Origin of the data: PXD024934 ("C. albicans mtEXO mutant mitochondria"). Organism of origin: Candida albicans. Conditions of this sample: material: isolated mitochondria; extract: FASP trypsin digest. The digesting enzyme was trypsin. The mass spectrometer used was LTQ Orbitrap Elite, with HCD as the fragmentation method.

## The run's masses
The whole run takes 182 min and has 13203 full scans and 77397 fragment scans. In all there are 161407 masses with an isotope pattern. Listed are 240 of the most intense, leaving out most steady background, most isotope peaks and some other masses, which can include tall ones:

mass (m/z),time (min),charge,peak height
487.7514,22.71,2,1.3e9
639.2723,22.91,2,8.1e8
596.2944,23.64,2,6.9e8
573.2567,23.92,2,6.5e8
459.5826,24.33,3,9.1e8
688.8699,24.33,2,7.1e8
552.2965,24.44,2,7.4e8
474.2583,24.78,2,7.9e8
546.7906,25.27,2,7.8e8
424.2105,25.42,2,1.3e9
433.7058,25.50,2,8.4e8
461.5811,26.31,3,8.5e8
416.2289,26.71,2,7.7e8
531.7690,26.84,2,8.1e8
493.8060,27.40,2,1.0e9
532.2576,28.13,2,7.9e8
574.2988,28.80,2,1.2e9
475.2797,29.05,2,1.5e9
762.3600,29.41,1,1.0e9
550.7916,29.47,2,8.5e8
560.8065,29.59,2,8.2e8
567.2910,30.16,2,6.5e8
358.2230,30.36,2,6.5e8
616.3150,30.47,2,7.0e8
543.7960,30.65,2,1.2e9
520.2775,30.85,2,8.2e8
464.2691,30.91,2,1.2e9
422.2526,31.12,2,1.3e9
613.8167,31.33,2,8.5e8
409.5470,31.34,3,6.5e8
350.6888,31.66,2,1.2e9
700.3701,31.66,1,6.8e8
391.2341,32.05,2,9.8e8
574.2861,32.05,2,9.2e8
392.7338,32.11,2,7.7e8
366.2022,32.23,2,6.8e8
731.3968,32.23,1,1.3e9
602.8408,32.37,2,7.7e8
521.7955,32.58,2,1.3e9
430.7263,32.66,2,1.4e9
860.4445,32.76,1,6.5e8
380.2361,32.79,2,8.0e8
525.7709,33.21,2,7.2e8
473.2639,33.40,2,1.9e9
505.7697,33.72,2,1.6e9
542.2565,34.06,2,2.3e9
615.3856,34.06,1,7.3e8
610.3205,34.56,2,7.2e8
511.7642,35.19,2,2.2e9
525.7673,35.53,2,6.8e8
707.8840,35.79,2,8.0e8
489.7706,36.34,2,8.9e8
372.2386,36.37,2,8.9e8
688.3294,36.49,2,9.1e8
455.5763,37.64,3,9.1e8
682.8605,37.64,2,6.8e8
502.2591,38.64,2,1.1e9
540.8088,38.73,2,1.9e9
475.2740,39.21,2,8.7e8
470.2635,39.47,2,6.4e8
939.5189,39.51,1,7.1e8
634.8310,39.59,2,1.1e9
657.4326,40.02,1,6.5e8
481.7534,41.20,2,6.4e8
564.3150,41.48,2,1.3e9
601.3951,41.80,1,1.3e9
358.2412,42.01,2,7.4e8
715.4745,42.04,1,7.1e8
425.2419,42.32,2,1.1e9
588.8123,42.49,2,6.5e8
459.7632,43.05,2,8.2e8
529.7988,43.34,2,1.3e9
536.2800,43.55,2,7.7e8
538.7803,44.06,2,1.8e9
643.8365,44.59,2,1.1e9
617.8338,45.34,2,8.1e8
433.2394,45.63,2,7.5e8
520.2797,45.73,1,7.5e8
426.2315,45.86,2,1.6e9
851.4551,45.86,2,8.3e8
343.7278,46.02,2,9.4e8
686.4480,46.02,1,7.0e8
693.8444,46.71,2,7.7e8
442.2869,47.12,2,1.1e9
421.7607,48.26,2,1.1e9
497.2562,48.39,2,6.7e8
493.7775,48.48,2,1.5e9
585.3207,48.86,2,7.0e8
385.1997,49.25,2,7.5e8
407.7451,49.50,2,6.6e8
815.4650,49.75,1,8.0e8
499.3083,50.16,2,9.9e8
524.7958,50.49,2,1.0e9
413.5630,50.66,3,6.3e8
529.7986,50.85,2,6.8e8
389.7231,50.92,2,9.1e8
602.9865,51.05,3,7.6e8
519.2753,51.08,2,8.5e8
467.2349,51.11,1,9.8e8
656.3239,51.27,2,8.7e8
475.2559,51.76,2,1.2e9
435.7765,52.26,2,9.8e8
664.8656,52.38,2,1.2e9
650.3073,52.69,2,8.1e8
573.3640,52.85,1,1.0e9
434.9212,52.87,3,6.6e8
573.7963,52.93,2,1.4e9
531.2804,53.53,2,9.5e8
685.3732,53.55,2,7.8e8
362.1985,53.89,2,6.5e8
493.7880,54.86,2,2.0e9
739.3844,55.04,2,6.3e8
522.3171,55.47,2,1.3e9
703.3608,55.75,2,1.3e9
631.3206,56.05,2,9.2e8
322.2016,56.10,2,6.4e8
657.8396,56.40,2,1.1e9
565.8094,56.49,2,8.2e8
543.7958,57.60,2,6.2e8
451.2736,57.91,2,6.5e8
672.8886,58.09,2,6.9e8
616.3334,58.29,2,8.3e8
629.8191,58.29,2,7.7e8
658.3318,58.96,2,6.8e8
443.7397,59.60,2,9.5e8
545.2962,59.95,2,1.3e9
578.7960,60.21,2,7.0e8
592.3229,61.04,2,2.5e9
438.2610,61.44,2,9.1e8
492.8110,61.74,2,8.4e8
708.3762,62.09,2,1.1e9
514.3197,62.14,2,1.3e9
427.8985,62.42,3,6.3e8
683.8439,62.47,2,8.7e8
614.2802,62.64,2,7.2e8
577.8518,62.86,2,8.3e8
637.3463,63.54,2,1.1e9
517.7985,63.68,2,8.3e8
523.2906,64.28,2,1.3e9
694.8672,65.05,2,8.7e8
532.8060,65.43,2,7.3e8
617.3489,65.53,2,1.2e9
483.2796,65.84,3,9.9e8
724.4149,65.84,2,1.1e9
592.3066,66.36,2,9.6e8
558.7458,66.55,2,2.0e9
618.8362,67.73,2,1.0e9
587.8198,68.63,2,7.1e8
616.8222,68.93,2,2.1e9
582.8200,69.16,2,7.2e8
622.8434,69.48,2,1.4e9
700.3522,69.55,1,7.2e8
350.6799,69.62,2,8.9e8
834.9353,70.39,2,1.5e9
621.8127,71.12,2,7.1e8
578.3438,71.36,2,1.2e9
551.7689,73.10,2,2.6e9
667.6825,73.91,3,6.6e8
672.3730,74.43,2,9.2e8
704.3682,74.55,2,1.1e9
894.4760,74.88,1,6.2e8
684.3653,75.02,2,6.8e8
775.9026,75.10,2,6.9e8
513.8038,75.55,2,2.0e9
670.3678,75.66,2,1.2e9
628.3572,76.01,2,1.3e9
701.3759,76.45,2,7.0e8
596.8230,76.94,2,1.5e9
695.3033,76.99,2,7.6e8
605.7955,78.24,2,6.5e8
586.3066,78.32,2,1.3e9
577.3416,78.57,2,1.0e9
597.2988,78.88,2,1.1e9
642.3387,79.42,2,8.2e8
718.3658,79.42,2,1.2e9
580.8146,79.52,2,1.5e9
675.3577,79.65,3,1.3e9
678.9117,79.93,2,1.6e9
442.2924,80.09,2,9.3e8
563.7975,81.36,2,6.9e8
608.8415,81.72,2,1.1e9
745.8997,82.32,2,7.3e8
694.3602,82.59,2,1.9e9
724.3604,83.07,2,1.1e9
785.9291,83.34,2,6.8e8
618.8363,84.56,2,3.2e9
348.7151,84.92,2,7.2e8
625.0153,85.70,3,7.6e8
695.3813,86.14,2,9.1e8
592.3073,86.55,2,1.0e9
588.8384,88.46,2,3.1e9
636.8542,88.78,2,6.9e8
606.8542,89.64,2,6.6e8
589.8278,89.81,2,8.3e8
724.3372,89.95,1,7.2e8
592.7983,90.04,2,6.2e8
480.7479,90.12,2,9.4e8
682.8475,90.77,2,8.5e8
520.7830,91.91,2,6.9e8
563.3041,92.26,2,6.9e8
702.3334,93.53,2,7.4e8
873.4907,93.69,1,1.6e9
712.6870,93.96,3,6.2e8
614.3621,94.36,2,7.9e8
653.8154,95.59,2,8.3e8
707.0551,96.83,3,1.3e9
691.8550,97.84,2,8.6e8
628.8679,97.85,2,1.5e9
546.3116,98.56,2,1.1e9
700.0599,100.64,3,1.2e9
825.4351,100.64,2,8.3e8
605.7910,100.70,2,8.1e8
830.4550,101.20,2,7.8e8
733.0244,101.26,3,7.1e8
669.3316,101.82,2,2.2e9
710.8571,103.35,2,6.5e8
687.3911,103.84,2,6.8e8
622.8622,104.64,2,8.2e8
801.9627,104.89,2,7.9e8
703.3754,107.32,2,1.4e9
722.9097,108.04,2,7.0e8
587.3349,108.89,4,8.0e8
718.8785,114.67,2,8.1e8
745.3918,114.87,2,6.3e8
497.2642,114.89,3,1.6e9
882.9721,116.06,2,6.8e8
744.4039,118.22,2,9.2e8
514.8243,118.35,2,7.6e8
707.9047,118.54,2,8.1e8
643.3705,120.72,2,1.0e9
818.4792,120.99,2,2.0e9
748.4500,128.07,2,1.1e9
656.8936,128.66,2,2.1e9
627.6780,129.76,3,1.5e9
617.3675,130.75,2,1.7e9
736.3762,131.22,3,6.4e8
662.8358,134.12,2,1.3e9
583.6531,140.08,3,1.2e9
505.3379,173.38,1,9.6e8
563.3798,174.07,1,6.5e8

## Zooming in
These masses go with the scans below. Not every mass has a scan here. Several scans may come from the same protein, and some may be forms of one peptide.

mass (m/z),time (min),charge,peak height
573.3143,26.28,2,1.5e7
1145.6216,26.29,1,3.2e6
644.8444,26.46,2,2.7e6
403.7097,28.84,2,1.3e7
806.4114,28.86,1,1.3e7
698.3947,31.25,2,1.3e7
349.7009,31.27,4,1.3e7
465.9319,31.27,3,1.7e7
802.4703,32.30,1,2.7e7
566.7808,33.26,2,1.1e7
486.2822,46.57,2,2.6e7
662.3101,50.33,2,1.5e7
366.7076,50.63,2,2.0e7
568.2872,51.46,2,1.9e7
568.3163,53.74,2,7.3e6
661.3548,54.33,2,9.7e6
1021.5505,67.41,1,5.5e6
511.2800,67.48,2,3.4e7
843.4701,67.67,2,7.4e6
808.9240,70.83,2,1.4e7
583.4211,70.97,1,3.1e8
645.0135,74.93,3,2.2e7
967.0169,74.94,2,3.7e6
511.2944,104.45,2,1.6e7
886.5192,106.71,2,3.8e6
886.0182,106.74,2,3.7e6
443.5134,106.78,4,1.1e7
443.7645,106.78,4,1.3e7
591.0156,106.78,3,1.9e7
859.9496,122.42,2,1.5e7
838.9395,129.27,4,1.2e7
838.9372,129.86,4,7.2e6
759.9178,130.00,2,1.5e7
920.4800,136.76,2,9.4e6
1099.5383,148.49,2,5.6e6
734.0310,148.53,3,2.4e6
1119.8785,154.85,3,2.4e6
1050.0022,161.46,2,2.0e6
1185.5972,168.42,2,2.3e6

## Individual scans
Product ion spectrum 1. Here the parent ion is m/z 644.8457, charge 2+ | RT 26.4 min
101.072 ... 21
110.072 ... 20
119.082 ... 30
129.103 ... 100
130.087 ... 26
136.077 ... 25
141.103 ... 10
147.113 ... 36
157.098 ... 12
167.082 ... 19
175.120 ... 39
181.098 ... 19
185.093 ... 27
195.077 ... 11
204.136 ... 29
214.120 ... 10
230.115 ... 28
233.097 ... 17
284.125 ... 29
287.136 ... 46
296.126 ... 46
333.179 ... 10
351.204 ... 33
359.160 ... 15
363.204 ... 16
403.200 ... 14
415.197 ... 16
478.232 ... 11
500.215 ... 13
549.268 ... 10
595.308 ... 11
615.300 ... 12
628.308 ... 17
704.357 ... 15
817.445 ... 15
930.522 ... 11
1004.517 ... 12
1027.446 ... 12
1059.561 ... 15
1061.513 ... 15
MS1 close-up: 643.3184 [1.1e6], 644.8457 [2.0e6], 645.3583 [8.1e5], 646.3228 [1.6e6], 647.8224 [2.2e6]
Assignments: 147.11 y1 +K, 704.36 y6, 817.45 y7 +I, 930.52 y8 +L, 1059.56 y9 +E, 230.12 b2 +TQ, 359.16 b3 +E, 129.10 y1-H2O, 130.09 y1-NH3, 101.07 imm. Q
Best candidate: TQELIDQDKAK, 98%

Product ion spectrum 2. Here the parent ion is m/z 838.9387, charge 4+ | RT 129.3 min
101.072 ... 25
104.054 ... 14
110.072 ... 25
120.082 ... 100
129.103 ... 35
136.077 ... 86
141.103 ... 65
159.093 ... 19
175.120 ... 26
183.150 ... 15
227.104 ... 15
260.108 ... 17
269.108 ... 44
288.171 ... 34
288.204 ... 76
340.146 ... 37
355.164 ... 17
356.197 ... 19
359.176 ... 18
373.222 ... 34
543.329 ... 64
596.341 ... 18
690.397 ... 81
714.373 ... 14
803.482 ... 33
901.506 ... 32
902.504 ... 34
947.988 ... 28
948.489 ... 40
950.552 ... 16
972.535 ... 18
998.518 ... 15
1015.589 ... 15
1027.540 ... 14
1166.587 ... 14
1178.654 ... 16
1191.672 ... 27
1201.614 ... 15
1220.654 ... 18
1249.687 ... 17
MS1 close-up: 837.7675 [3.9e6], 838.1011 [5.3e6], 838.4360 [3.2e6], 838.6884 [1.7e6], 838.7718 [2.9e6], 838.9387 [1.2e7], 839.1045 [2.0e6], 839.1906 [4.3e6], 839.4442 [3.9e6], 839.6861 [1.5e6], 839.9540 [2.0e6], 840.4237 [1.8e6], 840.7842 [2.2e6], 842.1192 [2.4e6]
Assignments: 175.12 y1 +R, 373.22 y3 +PT, 543.33 y5 +GI, 690.40 y6 +F, 803.48 y7 +L, 950.55 y8 +F, 714.37 y12^2+, 269.11 b2 +MH, 340.15 b3 +A, 356.20 y3-NH3, 101.07 imm. Q, 104.05 imm. M, 110.07 imm. H, 120.08 imm. F, 136.08 imm. Y
Best candidate: MHAPAKPDIPIATHETLTQYDAFLFGIPTR picked at isotope +1, 85%; alternatively MHAPAKPDIPIATHETLTQ(+0.98)YDAFLFGIPTR, 5%
The 1 Da shift has two readings: isotope or deamidation.

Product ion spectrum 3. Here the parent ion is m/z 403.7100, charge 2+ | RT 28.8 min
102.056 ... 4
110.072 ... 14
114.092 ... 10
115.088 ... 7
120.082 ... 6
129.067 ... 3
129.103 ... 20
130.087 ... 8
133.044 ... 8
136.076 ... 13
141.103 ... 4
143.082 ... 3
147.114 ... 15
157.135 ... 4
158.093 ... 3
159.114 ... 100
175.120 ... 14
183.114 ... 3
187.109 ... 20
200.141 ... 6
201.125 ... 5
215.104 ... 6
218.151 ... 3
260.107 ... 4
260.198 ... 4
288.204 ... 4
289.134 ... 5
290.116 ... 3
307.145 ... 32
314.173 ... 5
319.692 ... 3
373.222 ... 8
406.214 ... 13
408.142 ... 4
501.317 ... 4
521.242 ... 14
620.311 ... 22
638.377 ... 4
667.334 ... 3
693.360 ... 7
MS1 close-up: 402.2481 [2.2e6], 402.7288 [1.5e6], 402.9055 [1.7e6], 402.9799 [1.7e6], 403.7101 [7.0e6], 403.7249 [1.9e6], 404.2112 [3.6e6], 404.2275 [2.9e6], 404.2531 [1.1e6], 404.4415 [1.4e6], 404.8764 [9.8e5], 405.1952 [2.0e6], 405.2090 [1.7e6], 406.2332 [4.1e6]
Assignments: 147.11 y1 +K, 307.15 y2 +C(+57.02), 406.21 y3 +V, 521.24 y4 +D, 620.31 y5 +V, 187.11 b2 +SV, 129.10 y1-H2O, 130.09 y1-NH3, 289.13 y2-H2O, 290.12 y2-NH3, 159.11 a2, 215.10 int. VD, 260.11 int. VC(+57.02), 314.17 int. VVD, 133.04 imm. C(cam)
Best candidate: SVVDVC(+57.02)K, 99%

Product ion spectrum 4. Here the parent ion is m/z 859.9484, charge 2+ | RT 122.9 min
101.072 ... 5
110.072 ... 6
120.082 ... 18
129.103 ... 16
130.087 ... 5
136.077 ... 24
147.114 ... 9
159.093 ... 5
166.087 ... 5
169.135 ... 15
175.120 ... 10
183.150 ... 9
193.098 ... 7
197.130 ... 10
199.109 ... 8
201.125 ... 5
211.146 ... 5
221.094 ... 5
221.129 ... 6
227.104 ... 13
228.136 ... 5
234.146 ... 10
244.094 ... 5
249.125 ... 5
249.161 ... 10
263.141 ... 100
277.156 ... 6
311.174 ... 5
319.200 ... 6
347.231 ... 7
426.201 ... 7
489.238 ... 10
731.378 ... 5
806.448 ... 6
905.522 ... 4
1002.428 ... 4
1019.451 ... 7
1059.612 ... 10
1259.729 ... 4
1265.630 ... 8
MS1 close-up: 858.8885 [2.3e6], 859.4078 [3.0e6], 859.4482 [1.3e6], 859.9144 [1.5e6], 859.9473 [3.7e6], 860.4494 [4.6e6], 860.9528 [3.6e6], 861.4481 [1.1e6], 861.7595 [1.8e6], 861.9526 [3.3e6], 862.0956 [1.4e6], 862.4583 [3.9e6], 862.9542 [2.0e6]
Assignments: 147.11 y1 +K, 234.15 y2 +S, 347.23 y3 +L, 806.45 y7, 905.52 y8 +V, 1265.63 y11 +NDM, 731.38 y13^2+ +PV, 130.09 y1-NH3, 129.10 a2
Best candidate: VGTPVNDMVTNMILSK, 90%

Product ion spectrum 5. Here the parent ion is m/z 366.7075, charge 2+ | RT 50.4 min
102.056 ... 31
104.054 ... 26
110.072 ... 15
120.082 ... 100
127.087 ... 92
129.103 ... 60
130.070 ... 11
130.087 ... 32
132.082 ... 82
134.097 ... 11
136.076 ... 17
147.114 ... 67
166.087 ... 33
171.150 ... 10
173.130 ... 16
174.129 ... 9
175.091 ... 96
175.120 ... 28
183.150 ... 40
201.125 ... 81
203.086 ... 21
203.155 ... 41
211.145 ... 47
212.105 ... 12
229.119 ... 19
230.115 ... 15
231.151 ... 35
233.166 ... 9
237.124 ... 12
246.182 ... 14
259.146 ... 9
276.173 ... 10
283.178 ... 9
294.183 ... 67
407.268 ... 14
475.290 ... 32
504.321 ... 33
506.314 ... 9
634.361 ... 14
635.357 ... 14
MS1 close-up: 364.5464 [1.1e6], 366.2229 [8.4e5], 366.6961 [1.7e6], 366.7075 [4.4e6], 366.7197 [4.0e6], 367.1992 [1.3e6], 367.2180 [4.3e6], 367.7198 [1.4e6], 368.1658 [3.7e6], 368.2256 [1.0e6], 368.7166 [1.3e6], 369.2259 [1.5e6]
Assignments: -
Best candidate: no peptide assigned

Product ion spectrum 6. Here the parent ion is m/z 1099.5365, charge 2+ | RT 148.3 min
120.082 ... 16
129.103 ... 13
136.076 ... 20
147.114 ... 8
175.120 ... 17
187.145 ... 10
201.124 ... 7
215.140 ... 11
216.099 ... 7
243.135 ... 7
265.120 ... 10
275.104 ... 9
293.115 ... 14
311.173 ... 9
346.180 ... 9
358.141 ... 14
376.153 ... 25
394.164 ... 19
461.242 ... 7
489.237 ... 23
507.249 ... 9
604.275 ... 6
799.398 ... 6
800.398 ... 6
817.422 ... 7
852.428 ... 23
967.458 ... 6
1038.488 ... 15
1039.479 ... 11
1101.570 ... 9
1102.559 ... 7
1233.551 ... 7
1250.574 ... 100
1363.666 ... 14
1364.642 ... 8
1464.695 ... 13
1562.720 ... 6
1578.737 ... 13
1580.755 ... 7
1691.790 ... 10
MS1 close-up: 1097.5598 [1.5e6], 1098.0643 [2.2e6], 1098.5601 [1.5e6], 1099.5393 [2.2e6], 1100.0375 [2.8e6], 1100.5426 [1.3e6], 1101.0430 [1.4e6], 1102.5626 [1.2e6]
Assignments: 175.12 y1 +R, 852.43 y7, 967.46 y8 +D, 1038.49 y9 +A, 1250.57 y11 +PD, 1363.67 y12 +I, 1464.70 y13 +T, 1578.74 y14 +N, 293.12 b2 +EY, 394.16 b3 +T, 507.25 b4 +I, 1580.76 b14, 1233.55 y11-NH3, 275.10 b2-H2O, 376.15 b3-H2O, 489.24 b4-H2O, 817.42 b7-H2O, 265.12 a2, 187.15 int. TI-CO, 215.14 int. TI, 216.10 int. NT, 120.08 imm. F, 136.08 imm. Y
Best candidate: EYTILNTIPDADSFLNTDR, 99%

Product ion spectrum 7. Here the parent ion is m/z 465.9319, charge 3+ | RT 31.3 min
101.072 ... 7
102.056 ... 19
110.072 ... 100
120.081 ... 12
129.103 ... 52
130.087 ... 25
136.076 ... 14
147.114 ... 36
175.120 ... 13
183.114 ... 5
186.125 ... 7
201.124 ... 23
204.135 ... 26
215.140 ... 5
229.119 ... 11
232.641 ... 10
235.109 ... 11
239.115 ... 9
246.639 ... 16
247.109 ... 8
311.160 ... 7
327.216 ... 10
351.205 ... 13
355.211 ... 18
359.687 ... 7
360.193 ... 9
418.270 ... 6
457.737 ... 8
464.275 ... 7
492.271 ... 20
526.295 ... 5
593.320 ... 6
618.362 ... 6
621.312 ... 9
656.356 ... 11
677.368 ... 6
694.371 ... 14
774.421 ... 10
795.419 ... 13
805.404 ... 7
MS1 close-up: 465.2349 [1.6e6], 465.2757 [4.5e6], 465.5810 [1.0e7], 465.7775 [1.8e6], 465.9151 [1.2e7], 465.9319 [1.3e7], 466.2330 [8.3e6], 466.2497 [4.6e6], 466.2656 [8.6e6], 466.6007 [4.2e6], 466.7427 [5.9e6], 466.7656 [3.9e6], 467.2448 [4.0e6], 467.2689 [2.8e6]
Assignments: 147.11 y1 +K, 656.36 y5, 229.12 b2 +VE, 129.10 y1-H2O, 130.09 y1-NH3, 526.30 y9-NH3^2+, 201.12 a2, 101.07 imm. Q, 102.06 imm. E, 110.07 imm. H, 120.08 imm. F
Best candidate: VEVQGVKPQHFK, 90%

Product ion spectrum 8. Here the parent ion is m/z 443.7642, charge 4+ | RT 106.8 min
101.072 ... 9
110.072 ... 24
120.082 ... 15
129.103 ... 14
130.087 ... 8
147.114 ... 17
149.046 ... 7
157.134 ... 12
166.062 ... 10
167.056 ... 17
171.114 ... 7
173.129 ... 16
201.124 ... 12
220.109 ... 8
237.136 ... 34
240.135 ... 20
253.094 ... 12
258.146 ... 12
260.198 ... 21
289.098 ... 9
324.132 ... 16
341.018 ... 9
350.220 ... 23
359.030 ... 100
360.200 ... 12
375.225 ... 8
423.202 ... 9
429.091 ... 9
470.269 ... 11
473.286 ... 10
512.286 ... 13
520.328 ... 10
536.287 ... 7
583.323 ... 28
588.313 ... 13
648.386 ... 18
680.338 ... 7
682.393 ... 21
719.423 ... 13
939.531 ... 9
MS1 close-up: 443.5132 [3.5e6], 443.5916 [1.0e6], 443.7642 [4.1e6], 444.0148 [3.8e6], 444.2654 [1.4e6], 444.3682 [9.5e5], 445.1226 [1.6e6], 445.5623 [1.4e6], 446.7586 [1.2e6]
Assignments: 147.11 y1 +K, 260.20 y2 +L, 375.23 y3 +D, 512.29 y4 +H, 583.32 y5 +A, 682.39 y6 +V, 939.53 y9 +GSL, 470.27 y9^2+, 237.14 b2 +VH, 350.22 b3 +I, 520.33 b5 +LG, 648.39 b7 +AG, 719.42 b8 +A, 129.10 y1-H2O, 130.09 y1-NH3, 171.11 int. LG, 173.13 int. SL-CO, 201.12 int. SL, 240.14 int. IGS-H2O, 253.09 int. HD, 258.15 int. IGS, 324.13 int. AHD, 423.20 int. VAHD, 110.07 imm. H
Best candidate: VHILGAGAIGSLVAHDLK picked at isotope +1, 99%

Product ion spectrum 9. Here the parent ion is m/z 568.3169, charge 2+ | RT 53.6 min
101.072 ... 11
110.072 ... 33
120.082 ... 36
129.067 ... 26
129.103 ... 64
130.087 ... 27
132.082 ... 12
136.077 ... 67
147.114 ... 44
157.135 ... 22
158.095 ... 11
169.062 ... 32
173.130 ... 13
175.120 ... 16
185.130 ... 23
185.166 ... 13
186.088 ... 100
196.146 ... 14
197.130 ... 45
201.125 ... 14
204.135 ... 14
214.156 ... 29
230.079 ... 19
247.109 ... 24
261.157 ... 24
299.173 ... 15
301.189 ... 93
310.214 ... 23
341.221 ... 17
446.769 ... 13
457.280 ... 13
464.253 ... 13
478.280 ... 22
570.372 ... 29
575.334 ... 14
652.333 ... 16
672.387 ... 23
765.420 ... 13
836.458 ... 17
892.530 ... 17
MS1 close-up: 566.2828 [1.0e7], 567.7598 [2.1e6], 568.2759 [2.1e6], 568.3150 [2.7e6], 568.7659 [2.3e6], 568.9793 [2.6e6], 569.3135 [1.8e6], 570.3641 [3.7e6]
Assignments: 147.11 y1 +K, 204.14 y2 +G, 301.19 y3 +P, 464.25 y4 +Y, 652.33 y6 +ST, 765.42 y7 +L, 836.46 y8 +A, 186.09 b2 +GQ, 299.17 b3 +I, 129.10 y1-H2O, 130.09 y1-NH3, 169.06 b2-NH3, 158.10 a2, 157.14 int. IA-CO, 173.13 int. LS-CO, 185.13 int. IA, 201.13 int. LS, 101.07 imm. Q, 136.08 imm. Y
Best candidate: GQIALSTYPGK picked at isotope +1, 99%

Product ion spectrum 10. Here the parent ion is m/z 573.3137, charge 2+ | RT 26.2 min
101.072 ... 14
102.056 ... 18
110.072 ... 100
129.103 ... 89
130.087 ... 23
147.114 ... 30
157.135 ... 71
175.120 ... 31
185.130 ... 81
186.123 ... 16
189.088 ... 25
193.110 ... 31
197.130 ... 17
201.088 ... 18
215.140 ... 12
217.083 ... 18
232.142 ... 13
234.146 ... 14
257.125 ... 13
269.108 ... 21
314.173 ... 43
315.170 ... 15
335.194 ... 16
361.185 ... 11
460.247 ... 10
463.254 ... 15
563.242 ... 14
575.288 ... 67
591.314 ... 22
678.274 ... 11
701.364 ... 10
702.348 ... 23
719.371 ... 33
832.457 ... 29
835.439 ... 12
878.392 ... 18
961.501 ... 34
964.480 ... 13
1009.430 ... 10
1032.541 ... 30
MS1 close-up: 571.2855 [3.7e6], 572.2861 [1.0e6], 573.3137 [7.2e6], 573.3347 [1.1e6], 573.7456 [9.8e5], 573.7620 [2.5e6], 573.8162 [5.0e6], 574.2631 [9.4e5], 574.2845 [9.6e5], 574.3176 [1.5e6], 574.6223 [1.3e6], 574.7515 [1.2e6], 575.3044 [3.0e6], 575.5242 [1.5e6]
Assignments: 147.11 y1 +K, 234.15 y2 +S, 335.19 y3 +T, 463.25 y4 +Q, 591.31 y5 +Q, 719.37 y6 +Q, 832.46 y7 +I, 961.50 y8 +E, 1032.54 y9 +A, 185.13 b2 +IA, 314.17 b3 +E, 129.10 y1-H2O, 130.09 y1-NH3, 701.36 y6-H2O, 702.35 y6-NH3, 157.14 a2, 189.09 int. TS, 201.09 int. AE, 257.13 int. QQ, 101.07 imm. Q, 102.06 imm. E
Best candidate: IAEIQQQTSK, 99%

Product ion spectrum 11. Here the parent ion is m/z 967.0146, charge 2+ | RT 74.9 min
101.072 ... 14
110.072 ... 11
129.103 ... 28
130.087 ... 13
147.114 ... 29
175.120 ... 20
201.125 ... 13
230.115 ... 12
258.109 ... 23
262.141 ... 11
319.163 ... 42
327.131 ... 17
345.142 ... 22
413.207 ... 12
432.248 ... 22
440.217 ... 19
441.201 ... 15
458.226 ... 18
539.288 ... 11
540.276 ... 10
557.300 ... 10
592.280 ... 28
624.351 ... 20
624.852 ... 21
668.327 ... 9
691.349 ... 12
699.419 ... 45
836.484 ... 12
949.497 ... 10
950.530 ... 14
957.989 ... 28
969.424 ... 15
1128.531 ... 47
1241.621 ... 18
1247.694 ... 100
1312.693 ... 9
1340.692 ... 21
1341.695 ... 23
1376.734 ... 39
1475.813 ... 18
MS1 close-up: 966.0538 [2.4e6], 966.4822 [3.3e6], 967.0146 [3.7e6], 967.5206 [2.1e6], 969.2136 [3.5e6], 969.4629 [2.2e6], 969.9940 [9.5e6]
Assignments: 175.12 y1 +R, 699.42 y6, 836.48 y7 +H, 950.53 y8 +N, 1247.69 y11 +PSL, 624.35 y11^2+, 1376.73 y12 +E, 1475.81 y13 +V, 258.11 b2 +QE, 345.14 b3 +S, 458.23 b4 +L, 557.30 b5 +V, 327.13 b3-H2O, 440.22 b4-H2O, 441.20 b4-NH3, 539.29 b5-H2O, 540.28 b5-NH3, 668.33 b6-H2O, 101.07 a1, 230.12 a2, 201.13 int. SL, 413.21 int. VEPS, 110.07 imm. H, 624.85 y11^2+ 13C
Best candidate: QESLVEPSLNHPINVTR, 99%
Further peaks fit a co-eluting peptide: RTEELNGNVDIVC(+57.02)IGDK (2+), giving 147.11 y1, 262.14 y2, 319.16 y3, 432.25 y4, 592.28 y5, 691.35 y6, 1128.53 b10, 1241.62 b11, 1340.69 b12

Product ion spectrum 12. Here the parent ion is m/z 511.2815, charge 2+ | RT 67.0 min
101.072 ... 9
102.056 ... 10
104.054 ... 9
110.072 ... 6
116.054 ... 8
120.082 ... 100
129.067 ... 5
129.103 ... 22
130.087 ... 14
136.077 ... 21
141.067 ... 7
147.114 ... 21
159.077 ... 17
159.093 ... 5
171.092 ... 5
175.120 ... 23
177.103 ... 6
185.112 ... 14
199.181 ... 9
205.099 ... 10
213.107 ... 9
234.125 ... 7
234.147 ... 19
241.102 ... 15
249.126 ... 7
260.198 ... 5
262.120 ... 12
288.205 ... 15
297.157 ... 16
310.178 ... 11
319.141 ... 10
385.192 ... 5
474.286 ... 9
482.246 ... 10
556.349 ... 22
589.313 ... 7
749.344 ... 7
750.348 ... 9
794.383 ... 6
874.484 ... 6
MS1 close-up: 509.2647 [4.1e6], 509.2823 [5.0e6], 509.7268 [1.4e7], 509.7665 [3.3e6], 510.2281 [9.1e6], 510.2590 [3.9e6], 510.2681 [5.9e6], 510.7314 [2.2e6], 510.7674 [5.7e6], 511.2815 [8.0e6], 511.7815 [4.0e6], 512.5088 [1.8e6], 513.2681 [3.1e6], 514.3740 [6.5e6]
Assignments: 147.11 y1 +K, 260.20 y2 +I, 556.35 y5 +PAQ, 874.48 y8 +GNF, 205.10 b2 +FG, 319.14 b3 +N, 129.10 y1-H2O, 130.09 y1-NH3, 177.10 a2, 297.16 int. PAQ, 101.07 imm. Q, 120.08 imm. F
Best candidate: FGNFPAQIK, 99%

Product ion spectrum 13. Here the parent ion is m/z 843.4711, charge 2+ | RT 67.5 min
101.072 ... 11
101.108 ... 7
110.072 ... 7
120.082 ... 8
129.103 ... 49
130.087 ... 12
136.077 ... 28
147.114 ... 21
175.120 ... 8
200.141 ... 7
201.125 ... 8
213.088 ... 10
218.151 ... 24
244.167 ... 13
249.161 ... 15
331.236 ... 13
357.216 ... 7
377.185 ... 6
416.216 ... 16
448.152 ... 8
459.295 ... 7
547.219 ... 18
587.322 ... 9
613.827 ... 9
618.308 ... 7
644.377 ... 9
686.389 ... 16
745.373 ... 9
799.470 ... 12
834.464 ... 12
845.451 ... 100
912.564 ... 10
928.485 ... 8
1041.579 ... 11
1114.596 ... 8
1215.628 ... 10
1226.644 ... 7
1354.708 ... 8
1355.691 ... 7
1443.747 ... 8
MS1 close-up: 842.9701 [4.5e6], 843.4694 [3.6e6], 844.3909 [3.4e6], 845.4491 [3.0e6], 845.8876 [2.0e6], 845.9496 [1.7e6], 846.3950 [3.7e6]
Assignments: 147.11 y1 +K, 218.15 y2 +A, 331.24 y3 +I, 459.30 y4 +Q, 644.38 y6 +NA, 1114.60 y10, 1443.75 y13 +DLT, 357.22 b3 +KLD, 928.49 b8, 1226.64 b11 +INA, 613.83 b11^2+, 1354.71 b12 +Q, 129.10 y1-H2O, 130.09 y1-NH3, 200.14 y2-H2O, 201.13 y2-NH3, 101.11 a1, 834.46 parent-NH3^2+, 101.07 imm. Q
Best candidate: KLDLTNNEINAQIAK picked at isotope +1, 99%

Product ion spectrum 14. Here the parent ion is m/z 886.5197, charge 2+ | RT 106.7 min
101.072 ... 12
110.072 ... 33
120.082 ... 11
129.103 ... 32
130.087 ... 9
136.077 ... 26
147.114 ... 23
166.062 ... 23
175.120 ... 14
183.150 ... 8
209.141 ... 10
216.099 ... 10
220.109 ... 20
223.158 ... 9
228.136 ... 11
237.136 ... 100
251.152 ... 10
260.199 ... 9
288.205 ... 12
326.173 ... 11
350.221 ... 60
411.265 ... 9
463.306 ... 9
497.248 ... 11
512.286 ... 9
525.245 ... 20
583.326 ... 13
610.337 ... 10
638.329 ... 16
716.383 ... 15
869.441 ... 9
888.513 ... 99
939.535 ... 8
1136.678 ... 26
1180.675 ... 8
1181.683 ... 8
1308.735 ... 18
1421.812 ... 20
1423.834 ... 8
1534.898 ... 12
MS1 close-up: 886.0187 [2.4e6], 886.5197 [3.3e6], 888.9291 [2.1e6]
Assignments: 147.11 y1 +K, 260.20 y2 +L, 512.29 y4 +HD, 583.33 y5 +A, 939.54 y9, 1180.68 y12 +GAI, 1308.74 y14 +GA, 1421.81 y15 +L, 1534.90 y16 +I, 237.14 b2 +VH, 350.22 b3 +I, 463.31 b4 +L, 129.10 y1-H2O, 130.09 y1-NH3, 209.14 a2, 223.16 int. HI-CO, 251.15 int. HI, 110.07 imm. H, 1181.68 y12 13C
Best candidate: VHILGAGAIGSLVAHDLK picked at isotope +1, 99%

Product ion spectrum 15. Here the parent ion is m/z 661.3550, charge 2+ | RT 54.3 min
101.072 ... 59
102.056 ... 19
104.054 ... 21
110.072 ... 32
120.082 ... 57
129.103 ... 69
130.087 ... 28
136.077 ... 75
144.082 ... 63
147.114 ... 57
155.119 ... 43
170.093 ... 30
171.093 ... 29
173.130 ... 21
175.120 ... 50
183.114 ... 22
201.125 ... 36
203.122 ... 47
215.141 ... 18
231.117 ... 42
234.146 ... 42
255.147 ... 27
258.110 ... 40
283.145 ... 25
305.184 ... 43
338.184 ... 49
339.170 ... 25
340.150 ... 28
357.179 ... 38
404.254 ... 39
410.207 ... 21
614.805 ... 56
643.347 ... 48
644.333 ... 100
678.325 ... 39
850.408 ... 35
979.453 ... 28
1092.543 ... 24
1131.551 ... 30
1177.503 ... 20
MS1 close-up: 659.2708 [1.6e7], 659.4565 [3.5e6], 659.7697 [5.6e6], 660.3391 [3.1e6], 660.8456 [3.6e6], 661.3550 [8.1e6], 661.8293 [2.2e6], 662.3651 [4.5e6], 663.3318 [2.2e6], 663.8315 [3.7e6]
Assignments: -
Best candidate: unknown

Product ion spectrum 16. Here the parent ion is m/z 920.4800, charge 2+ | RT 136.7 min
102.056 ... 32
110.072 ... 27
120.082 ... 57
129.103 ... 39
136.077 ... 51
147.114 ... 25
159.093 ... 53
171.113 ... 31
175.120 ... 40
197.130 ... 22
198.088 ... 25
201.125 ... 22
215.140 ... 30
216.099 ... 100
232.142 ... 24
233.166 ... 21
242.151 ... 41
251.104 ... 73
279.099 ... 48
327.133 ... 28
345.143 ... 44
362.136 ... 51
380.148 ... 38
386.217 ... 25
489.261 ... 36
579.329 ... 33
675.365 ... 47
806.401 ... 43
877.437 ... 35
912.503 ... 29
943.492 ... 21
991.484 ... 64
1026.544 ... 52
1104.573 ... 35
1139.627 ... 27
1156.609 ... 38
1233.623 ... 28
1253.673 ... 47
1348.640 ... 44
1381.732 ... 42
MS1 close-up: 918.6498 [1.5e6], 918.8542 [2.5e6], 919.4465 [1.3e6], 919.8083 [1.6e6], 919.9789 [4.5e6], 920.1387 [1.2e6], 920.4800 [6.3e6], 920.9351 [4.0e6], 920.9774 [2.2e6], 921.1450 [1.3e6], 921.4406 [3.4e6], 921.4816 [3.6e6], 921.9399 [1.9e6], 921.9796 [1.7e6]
Assignments: 175.12 y1 +R, 232.14 y2 +G, 579.33 y5 +SFL, 912.50 y8 +GYI, 1026.54 y9 +N, 1139.63 y10 +L, 1253.67 y11 +N, 1381.73 y12 +Q, 216.10 b2 +NT, 345.14 b3 +E, 198.09 b2-H2O, 327.13 b3-H2O, 102.06 imm. E, 120.08 imm. F, 136.08 imm. Y
Best candidate: NTEIQNLNGYISFLGR picked at isotope +1, 99%

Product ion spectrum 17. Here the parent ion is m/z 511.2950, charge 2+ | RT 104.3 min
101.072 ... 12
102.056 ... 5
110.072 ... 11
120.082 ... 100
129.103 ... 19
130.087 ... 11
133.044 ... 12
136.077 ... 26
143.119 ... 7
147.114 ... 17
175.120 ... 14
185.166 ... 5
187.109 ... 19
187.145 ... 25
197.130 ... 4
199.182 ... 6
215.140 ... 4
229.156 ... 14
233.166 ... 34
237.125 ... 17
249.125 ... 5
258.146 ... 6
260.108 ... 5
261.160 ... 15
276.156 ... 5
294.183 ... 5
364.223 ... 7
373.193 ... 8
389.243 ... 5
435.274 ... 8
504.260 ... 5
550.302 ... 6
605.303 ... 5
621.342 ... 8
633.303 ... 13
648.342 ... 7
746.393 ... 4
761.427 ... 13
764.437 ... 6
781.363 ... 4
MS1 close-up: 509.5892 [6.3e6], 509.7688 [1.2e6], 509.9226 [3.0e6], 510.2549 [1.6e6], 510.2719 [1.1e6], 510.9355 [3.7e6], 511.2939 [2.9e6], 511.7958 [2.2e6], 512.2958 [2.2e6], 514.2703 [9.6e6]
Assignments: 147.11 y1 +K, 276.16 y2 +E, 389.24 y3 +L, 648.34 y5 +MQ, 761.43 y6 +L, 261.16 b2 +FL, 129.10 y1-H2O, 130.09 y1-NH3, 258.15 y2-H2O, 233.17 a2, 260.11 int. MQ, 373.19 int. LMQ, 101.07 imm. Q, 102.06 imm. E, 120.08 imm. F
Best candidate: FLLMQLEK, 99%

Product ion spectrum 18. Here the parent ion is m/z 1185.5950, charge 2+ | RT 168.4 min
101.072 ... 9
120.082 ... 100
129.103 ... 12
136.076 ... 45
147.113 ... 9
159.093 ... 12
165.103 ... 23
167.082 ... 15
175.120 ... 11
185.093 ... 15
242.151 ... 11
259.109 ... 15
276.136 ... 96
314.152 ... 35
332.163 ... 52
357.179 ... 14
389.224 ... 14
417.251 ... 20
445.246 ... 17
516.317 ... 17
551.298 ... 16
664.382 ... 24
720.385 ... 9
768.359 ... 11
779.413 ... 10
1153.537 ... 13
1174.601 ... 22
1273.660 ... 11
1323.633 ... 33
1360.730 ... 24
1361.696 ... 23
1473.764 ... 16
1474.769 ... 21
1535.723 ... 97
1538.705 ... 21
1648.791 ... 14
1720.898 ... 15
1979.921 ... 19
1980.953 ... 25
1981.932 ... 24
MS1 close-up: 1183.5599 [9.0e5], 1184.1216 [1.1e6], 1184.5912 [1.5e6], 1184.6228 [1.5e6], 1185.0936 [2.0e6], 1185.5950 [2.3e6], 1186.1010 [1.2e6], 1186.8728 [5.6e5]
Assignments: 175.12 y1 +R, 551.30 y4 +YVN, 664.38 y5 +I, 779.41 y6 +D, 1153.54 y9 +NME, 1323.63 y11 +GI, 1535.72 y13 +PD, 768.36 y13^2+, 1648.79 y14 +L, 276.14 b2 +FQ, 389.22 b3 +I, 720.39 b6 +PSF, 1980.95 b17, 259.11 b2-NH3, 167.08 int. PS-H2O, 185.09 int. PS, 242.15 int. QI, 314.15 int. PSF-H2O, 332.16 int. PSF, 445.25 int. IPSF, 101.07 imm. Q, 120.08 imm. F, 136.08 imm. Y
Best candidate: FQIPSFLPDGINMEDIYVNR picked at isotope +2, 99%

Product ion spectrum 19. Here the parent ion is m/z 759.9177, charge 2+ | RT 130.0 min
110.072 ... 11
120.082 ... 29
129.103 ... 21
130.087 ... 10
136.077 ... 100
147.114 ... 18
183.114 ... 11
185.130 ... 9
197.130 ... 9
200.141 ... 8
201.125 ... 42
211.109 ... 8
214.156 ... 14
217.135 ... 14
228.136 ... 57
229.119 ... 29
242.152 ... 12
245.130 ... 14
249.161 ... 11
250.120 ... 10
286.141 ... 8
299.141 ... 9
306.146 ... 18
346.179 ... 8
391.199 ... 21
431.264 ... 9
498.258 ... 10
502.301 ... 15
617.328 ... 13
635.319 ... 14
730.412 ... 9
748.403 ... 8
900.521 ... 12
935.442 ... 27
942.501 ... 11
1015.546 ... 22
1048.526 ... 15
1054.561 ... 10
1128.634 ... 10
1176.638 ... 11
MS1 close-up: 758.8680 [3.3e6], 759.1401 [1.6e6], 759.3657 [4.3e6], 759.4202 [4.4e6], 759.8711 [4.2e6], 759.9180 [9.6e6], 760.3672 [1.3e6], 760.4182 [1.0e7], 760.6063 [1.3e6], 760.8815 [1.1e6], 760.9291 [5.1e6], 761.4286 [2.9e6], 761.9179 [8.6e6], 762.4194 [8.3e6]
Assignments: 147.11 y1 +K, 431.26 y4 +GNL, 502.30 y5 +A, 617.33 y6 +D, 730.41 y7 +I, 900.52 y9 +GL, 1015.55 y10 +D, 1128.63 y11 +L, 228.14 b2 +IN, 391.20 b3 +Y, 129.10 y1-H2O, 130.09 y1-NH3, 211.11 b2-NH3, 200.14 a2, 286.14 int. LDG, 136.08 imm. Y
Best candidate: INYLDGLIDAGNLK, 99%
Further peaks fit a co-eluting peptide: DLIDSLLIHSTYK (2+), giving 229.12 b2, 498.26 y4, 635.32 y5, 748.40 y6, 1176.64 y10

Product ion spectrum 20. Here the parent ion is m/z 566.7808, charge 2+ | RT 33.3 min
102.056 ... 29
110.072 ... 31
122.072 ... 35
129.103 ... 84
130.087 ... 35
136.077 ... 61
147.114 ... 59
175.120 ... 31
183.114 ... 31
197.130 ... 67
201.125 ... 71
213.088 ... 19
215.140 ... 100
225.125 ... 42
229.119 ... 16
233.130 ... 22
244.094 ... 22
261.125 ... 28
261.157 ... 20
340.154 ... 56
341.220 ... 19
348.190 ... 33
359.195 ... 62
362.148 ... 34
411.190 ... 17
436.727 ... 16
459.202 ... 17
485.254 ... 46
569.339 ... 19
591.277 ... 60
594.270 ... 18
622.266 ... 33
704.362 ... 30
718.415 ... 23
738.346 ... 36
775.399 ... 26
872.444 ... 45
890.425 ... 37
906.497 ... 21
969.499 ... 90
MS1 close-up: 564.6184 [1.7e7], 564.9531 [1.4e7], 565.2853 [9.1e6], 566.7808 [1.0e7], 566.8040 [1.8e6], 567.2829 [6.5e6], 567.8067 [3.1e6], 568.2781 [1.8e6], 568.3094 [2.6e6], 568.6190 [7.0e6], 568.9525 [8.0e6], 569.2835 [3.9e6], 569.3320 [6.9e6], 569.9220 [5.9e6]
Assignments: 147.11 y1 +K, 261.16 y2 +N, 348.19 y3 +S, 591.28 y5 +NE, 704.36 y6 +I, 775.40 y7 +A, 890.43 y8 +D, 129.10 y1-H2O, 130.09 y1-NH3, 225.13 b2-H2O, 340.15 b3-H2O, 411.19 b4-H2O, 102.06 a1, 215.14 a2
Best candidate: ELDAINESNK, 99%

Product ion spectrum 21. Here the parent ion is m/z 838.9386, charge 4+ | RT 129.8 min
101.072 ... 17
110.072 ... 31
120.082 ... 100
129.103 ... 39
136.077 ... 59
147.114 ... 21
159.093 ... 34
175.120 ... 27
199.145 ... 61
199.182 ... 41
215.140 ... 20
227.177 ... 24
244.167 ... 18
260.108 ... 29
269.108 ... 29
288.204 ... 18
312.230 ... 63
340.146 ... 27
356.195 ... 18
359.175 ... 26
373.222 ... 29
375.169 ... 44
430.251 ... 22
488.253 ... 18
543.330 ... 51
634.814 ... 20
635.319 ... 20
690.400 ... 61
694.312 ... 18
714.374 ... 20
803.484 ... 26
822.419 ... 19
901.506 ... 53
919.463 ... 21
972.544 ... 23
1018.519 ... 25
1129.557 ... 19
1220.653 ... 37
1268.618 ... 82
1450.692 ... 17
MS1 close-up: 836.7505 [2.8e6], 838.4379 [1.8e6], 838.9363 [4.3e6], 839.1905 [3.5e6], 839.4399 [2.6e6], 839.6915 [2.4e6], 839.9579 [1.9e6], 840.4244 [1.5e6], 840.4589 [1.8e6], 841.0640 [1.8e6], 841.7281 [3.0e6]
Assignments: 175.12 y1 +R, 373.22 y3 +PT, 543.33 y5 +GI, 690.40 y6 +F, 803.48 y7 +L, 714.37 y12^2+, 269.11 b2 +MH, 340.15 b3 +A, 356.20 y3-NH3, 1018.52 b19-NH3^2+, 101.07 imm. Q, 110.07 imm. H, 120.08 imm. F, 136.08 imm. Y
Best candidate: MHAPAKPDIPIATHETLTQYDAFLFGIPTR picked at isotope +1, 85%; alternatively anything else, 15%

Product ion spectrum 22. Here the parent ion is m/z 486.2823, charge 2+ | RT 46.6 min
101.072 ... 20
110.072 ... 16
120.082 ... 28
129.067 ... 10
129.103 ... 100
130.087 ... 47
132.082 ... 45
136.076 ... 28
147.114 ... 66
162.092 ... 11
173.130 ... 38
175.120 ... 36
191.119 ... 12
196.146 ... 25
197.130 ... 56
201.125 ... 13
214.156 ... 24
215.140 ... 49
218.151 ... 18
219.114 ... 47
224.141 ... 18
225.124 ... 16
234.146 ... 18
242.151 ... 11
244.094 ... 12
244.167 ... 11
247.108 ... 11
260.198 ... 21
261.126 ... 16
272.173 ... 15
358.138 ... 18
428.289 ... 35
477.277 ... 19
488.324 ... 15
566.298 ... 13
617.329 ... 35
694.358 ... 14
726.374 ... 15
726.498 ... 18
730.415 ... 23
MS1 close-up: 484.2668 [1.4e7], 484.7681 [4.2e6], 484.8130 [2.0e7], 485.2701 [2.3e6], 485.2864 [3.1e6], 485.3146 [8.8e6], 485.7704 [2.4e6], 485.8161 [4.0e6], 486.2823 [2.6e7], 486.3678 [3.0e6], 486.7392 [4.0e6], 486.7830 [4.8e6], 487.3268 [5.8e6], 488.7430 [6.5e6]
Assignments: 147.11 y1 +K, 260.20 y2 +I, 617.33 y5 +NDQ, 730.42 y6 +I, 242.15 b2 +QL, 129.10 y1-H2O, 130.09 y1-NH3, 224.14 b2-H2O, 225.12 b2-NH3, 566.30 b5-H2O, 694.36 b6-H2O, 101.07 a1, 214.16 a2, 477.28 parent-H2O^2+, 358.14 int. NDQ
Best candidate: QLINDQIK, 99%

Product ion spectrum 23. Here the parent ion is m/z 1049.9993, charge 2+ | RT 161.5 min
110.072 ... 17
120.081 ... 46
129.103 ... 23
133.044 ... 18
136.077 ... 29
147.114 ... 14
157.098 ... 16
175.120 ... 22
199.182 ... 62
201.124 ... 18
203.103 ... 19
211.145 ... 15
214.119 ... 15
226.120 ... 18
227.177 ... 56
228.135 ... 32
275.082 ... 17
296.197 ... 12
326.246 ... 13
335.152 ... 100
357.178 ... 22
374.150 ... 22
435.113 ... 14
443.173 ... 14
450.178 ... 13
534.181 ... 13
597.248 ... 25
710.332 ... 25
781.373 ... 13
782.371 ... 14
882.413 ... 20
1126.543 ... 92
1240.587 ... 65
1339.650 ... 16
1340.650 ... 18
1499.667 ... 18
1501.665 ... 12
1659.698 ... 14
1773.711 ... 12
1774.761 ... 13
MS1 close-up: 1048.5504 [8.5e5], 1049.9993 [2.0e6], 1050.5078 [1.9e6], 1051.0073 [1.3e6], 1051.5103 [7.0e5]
Assignments: 175.12 y1 +R, 335.15 y2 +C(+57.02), 450.18 y3 +D, 597.25 y4 +F, 710.33 y5 +L, 781.37 y6 +A, 882.41 y7 +T, 1126.54 y9 +PF, 1240.59 y10 +N, 1339.65 y11 +V, 1499.67 y12 +C(+57.02), 1659.70 y13 +C(+57.02), 227.18 b2 +LI, 326.25 b3 +V, 199.18 a2, 214.12 int. VN, 275.08 int. NC(+57.02), 374.15 int. VNC(+57.02), 435.11 int. NC(+57.02)C(+57.02), 534.18 int. VNC(+57.02)C(+57.02), 120.08 imm. F, 133.04 imm. C(cam), 1340.65 y11 13C
Best candidate: LIVNC(+57.02)C(+57.02)VNPFTALFDC(+57.02)R, 99%

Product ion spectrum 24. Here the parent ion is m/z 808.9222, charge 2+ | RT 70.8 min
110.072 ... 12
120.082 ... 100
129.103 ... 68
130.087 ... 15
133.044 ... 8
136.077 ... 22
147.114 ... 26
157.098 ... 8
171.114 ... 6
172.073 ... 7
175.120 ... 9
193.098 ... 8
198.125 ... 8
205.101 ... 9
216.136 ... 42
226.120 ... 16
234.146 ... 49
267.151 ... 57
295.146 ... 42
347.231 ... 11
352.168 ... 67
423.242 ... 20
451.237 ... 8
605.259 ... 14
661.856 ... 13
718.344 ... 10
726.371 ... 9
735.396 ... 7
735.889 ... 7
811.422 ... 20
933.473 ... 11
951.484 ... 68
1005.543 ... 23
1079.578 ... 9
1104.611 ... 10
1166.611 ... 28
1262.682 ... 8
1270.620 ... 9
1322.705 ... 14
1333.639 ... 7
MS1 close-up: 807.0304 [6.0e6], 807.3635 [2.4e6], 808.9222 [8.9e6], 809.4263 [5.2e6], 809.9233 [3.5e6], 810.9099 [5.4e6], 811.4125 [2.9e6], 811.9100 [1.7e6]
Assignments: -
Best candidate: not identified

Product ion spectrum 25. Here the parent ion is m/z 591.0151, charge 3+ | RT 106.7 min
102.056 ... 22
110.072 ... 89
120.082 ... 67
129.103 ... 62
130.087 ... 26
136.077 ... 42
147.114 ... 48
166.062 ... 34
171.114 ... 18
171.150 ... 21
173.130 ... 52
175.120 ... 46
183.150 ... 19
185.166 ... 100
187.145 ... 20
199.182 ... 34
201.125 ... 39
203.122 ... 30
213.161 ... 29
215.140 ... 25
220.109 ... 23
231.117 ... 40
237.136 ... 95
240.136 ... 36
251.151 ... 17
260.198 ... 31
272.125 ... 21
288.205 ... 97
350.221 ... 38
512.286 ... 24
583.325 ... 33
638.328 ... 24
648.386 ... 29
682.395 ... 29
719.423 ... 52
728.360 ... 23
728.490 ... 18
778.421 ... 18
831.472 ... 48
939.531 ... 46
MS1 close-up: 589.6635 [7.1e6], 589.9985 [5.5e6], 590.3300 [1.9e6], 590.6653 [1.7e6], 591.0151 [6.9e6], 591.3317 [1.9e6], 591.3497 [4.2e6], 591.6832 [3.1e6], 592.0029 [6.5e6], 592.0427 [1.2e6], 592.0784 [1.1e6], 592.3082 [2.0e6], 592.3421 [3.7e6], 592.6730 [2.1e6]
Assignments: 147.11 y1 +K, 260.20 y2 +L, 512.29 y4 +HD, 583.33 y5 +A, 682.40 y6 +V, 939.53 y9 +GSL, 237.14 b2 +VH, 350.22 b3 +I, 648.39 b7, 719.42 b8 +A, 129.10 y1-H2O, 130.09 y1-NH3, 110.07 imm. H
Best candidate: VHILGAGAIGSLVAHDLK, 99%

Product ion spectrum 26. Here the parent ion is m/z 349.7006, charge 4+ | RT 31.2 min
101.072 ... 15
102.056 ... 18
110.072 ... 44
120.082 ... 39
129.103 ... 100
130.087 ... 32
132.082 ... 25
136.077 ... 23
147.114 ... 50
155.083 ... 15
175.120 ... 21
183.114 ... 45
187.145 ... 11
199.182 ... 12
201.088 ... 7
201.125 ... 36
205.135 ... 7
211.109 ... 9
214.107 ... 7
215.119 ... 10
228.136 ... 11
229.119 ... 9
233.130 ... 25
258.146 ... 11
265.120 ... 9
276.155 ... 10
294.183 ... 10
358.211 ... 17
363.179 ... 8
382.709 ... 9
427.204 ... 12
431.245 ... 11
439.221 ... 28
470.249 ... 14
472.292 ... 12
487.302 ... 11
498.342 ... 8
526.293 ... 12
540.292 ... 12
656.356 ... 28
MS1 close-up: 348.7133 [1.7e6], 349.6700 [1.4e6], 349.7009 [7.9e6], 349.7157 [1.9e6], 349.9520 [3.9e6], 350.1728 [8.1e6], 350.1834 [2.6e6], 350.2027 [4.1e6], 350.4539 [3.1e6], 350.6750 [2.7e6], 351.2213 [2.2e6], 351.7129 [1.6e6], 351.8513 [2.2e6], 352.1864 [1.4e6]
The same neutral mass as scan 7, in a different charge state and at about the same time. Shared peaks include that scan's b2, y1 and y5.
Assignments: 147.11 y1 +K, 294.18 y2 +F, 431.25 y3 +H, 656.36 y5 +PQ, 229.12 b2 +VE, 129.10 y1-H2O, 130.09 y1-NH3, 526.29 y9-NH3^2+, 211.11 b2-H2O, 439.22 b4-NH3, 201.13 a2, 363.18 int. PQH, 101.07 imm. Q, 102.06 imm. E, 110.07 imm. H, 120.08 imm. F
Best candidate: VEVQGVKPQHFK, 90%

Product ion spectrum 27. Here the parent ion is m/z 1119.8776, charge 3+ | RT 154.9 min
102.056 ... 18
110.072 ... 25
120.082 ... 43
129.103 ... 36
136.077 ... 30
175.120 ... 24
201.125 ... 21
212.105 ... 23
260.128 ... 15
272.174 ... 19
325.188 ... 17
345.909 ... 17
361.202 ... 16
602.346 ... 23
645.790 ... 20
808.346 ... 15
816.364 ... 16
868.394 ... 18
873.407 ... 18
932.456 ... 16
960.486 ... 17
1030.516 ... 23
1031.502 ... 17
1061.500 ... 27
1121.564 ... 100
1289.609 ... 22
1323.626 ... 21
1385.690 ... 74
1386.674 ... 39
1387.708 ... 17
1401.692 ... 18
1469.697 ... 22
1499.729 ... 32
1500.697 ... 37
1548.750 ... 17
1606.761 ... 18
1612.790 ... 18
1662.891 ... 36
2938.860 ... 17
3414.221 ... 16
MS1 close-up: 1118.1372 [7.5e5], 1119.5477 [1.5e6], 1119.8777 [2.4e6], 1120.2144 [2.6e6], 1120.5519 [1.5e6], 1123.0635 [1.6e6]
Assignments: 175.12 y1 +R, 361.20 y2 +W, 602.35 y4 +QI, 932.46 y7 +TND, 1061.50 y8 +E, 1385.69 y11 +PNI, 1499.73 y12 +N, 1612.79 y13 +I, 816.36 b13^2+, 325.19 int. INP, 102.06 imm. E, 110.07 imm. H, 120.08 imm. F, 136.08 imm. Y
Best candidate: IC(+57.02)NHPFVYEEVENLINPNIETNDQIWR picked at isotope +1, 80%; alternatively anything else, 20%

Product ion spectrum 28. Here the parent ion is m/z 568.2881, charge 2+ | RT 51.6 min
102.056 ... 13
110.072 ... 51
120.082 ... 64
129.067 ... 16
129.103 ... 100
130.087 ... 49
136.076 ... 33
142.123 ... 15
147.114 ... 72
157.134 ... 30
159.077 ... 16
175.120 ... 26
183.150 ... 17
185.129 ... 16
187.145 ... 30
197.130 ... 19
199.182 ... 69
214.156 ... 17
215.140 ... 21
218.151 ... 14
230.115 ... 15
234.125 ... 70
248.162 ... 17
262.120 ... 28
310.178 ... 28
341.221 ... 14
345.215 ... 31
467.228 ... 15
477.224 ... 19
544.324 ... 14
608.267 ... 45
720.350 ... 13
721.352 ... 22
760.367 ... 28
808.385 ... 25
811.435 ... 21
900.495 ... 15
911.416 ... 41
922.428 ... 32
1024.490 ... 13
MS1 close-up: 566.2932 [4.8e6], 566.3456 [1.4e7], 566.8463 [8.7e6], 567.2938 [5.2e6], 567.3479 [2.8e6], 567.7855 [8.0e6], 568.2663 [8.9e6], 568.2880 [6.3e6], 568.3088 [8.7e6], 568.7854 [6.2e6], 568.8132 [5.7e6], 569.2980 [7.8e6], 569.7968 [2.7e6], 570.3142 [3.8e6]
Assignments: -
Best candidate: unassigned

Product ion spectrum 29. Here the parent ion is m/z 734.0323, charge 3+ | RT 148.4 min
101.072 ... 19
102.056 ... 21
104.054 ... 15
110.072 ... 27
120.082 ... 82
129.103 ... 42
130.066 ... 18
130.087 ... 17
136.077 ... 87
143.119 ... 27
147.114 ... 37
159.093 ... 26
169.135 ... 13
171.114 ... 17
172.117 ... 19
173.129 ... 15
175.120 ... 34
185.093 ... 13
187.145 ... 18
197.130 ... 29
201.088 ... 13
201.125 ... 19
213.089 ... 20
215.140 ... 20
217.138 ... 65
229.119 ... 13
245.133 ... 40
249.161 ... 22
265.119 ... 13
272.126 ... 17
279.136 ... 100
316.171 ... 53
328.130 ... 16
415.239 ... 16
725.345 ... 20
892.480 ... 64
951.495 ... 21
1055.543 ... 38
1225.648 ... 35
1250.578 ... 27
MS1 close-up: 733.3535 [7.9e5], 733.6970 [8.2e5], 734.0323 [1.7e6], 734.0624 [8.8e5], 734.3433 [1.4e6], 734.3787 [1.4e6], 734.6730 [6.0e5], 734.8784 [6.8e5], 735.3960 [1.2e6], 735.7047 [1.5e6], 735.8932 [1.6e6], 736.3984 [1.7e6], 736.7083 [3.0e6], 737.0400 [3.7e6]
Assignments: -
Best candidate: no peptide assigned

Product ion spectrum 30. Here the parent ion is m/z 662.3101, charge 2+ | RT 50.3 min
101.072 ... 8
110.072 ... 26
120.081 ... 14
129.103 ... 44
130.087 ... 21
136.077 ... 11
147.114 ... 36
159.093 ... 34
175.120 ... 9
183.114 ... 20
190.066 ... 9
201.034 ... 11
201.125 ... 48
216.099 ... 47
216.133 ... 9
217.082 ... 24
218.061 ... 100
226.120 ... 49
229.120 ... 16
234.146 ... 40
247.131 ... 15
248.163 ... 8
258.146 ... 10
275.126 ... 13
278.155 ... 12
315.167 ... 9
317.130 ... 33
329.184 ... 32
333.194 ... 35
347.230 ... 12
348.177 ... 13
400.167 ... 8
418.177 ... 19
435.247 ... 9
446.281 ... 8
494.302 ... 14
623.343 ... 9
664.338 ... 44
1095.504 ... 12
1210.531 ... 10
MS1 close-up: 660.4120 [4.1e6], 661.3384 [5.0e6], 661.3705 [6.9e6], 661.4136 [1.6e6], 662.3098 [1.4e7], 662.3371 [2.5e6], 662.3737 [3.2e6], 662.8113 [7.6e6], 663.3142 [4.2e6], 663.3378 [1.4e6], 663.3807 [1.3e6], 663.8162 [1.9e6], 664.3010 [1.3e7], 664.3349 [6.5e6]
Assignments: 147.11 y1 +K, 234.15 y2 +S, 347.23 y3 +I, 494.30 y4 +F, 623.34 y5 +E, 1095.50 y9, 1210.53 y10 +D, 229.12 b2 +LD, 129.10 y1-H2O, 130.09 y1-NH3, 216.13 y2-H2O, 201.13 a2, 101.07 imm. Q, 120.08 imm. F
Best candidate: LDDDNQEFISK, 99%

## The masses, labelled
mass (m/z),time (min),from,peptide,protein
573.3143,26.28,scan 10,IAEIQQQTSK,BFR1
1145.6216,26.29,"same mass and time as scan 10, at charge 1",IAEIQQQTSK,BFR1
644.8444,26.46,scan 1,TQELIDQDKAK,BFR1
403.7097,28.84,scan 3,SVVDVC(+57.02)K,2-dehydropantoate 2-reductase (A0A1D8PP61)
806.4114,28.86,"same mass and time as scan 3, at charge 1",SVVDVC(+57.02)K,2-dehydropantoate 2-reductase (A0A1D8PP61)
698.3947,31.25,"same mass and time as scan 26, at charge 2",VEVQGVKPQHFK,2-dehydropantoate 2-reductase (A0A1D8PP61)
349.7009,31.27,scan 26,VEVQGVKPQHFK,2-dehydropantoate 2-reductase (A0A1D8PP61)
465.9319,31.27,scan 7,VEVQGVKPQHFK,2-dehydropantoate 2-reductase (A0A1D8PP61)
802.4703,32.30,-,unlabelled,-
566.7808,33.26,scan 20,ELDAINESNK,BFR1
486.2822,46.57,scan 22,QLINDQIK,BFR1
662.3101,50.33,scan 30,LDDDNQEFISK,2-dehydropantoate 2-reductase (A0A1D8PP61)
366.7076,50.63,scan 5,unlabelled,-
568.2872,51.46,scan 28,unlabelled,-
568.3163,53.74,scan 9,GQIALSTYPGK picked at isotope +1,2-dehydropantoate 2-reductase (A0A1D8PP61)
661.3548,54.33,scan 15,unlabelled,-
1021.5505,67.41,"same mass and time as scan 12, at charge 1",FGNFPAQIK,PST1
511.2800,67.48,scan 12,FGNFPAQIK,PST1
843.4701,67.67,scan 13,KLDLTNNEINAQIAK picked at isotope +1,BFR1
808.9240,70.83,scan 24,unlabelled,-
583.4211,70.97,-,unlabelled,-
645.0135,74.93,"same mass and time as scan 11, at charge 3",QESLVEPSLNHPINVTR,2-dehydropantoate 2-reductase (A0A1D8PP61)
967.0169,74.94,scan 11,QESLVEPSLNHPINVTR,2-dehydropantoate 2-reductase (A0A1D8PP61)
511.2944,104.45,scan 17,FLLMQLEK,2-dehydropantoate 2-reductase (A0A1D8PP61)
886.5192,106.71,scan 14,VHILGAGAIGSLVAHDLK picked at isotope +1,2-dehydropantoate 2-reductase (A0A1D8PP61)
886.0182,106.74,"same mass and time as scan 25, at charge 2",VHILGAGAIGSLVAHDLK,2-dehydropantoate 2-reductase (A0A1D8PP61)
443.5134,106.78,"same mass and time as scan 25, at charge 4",VHILGAGAIGSLVAHDLK,2-dehydropantoate 2-reductase (A0A1D8PP61)
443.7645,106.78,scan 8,VHILGAGAIGSLVAHDLK picked at isotope +1,2-dehydropantoate 2-reductase (A0A1D8PP61)
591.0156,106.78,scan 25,VHILGAGAIGSLVAHDLK,2-dehydropantoate 2-reductase (A0A1D8PP61)
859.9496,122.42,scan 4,VGTPVNDMVTNMILSK,2-dehydropantoate 2-reductase (A0A1D8PP61)
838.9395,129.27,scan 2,MHAPAKPDIPIATHETLTQYDAFLFGIPTR picked at isotope +1,PST1
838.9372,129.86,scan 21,MHAPAKPDIPIATHETLTQYDAFLFGIPTR picked at isotope +1,PST1
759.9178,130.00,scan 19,INYLDGLIDAGNLK,BFR1
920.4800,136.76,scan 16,NTEIQNLNGYISFLGR picked at isotope +1,2-dehydropantoate 2-reductase (A0A1D8PP61)
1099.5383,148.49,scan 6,EYTILNTIPDADSFLNTDR,2-dehydropantoate 2-reductase (A0A1D8PP61)
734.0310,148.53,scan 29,unlabelled,-
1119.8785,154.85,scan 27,IC(+57.02)NHPFVYEEVENLINPNIETNDQIWR picked at isotope +1 (uncertain),"SNF2, if the peptide is right"
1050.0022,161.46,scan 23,LIVNC(+57.02)C(+57.02)VNPFTALFDC(+57.02)R,2-dehydropantoate 2-reductase (A0A1D8PP61)
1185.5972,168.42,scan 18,FQIPSFLPDGINMEDIYVNR picked at isotope +2,SNF2

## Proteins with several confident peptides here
- Scans 1, 10, 13, 19, 20 and 22: 6 peptides of Bfr1p (BFR1, Q5AMT7). These scans cover residues 41-55, 88-95, 105-114, 127-140, 167-177 and 203-212 of its 462 residues.
- Scans 2, 12 and 21: 2 peptides of NAD(P)H quinone oxidoreductase PST1 (PST1, A0A1D8PHR5). These scans cover residues 52-90 of its 198 residues.
- Scans 3, 4, 6, 7, 8, 9, 11, 14, 16, 17, 23, 25, 26 and 30: 11 peptides of 2-dehydropantoate 2-reductase (CAALFM_C505140WA, A0A1D8PP61). These scans cover residues 12-29, 44-83, 163-173, 202-226, 254-272, 276-282, 300-315 and 319-334 of its 352 residues.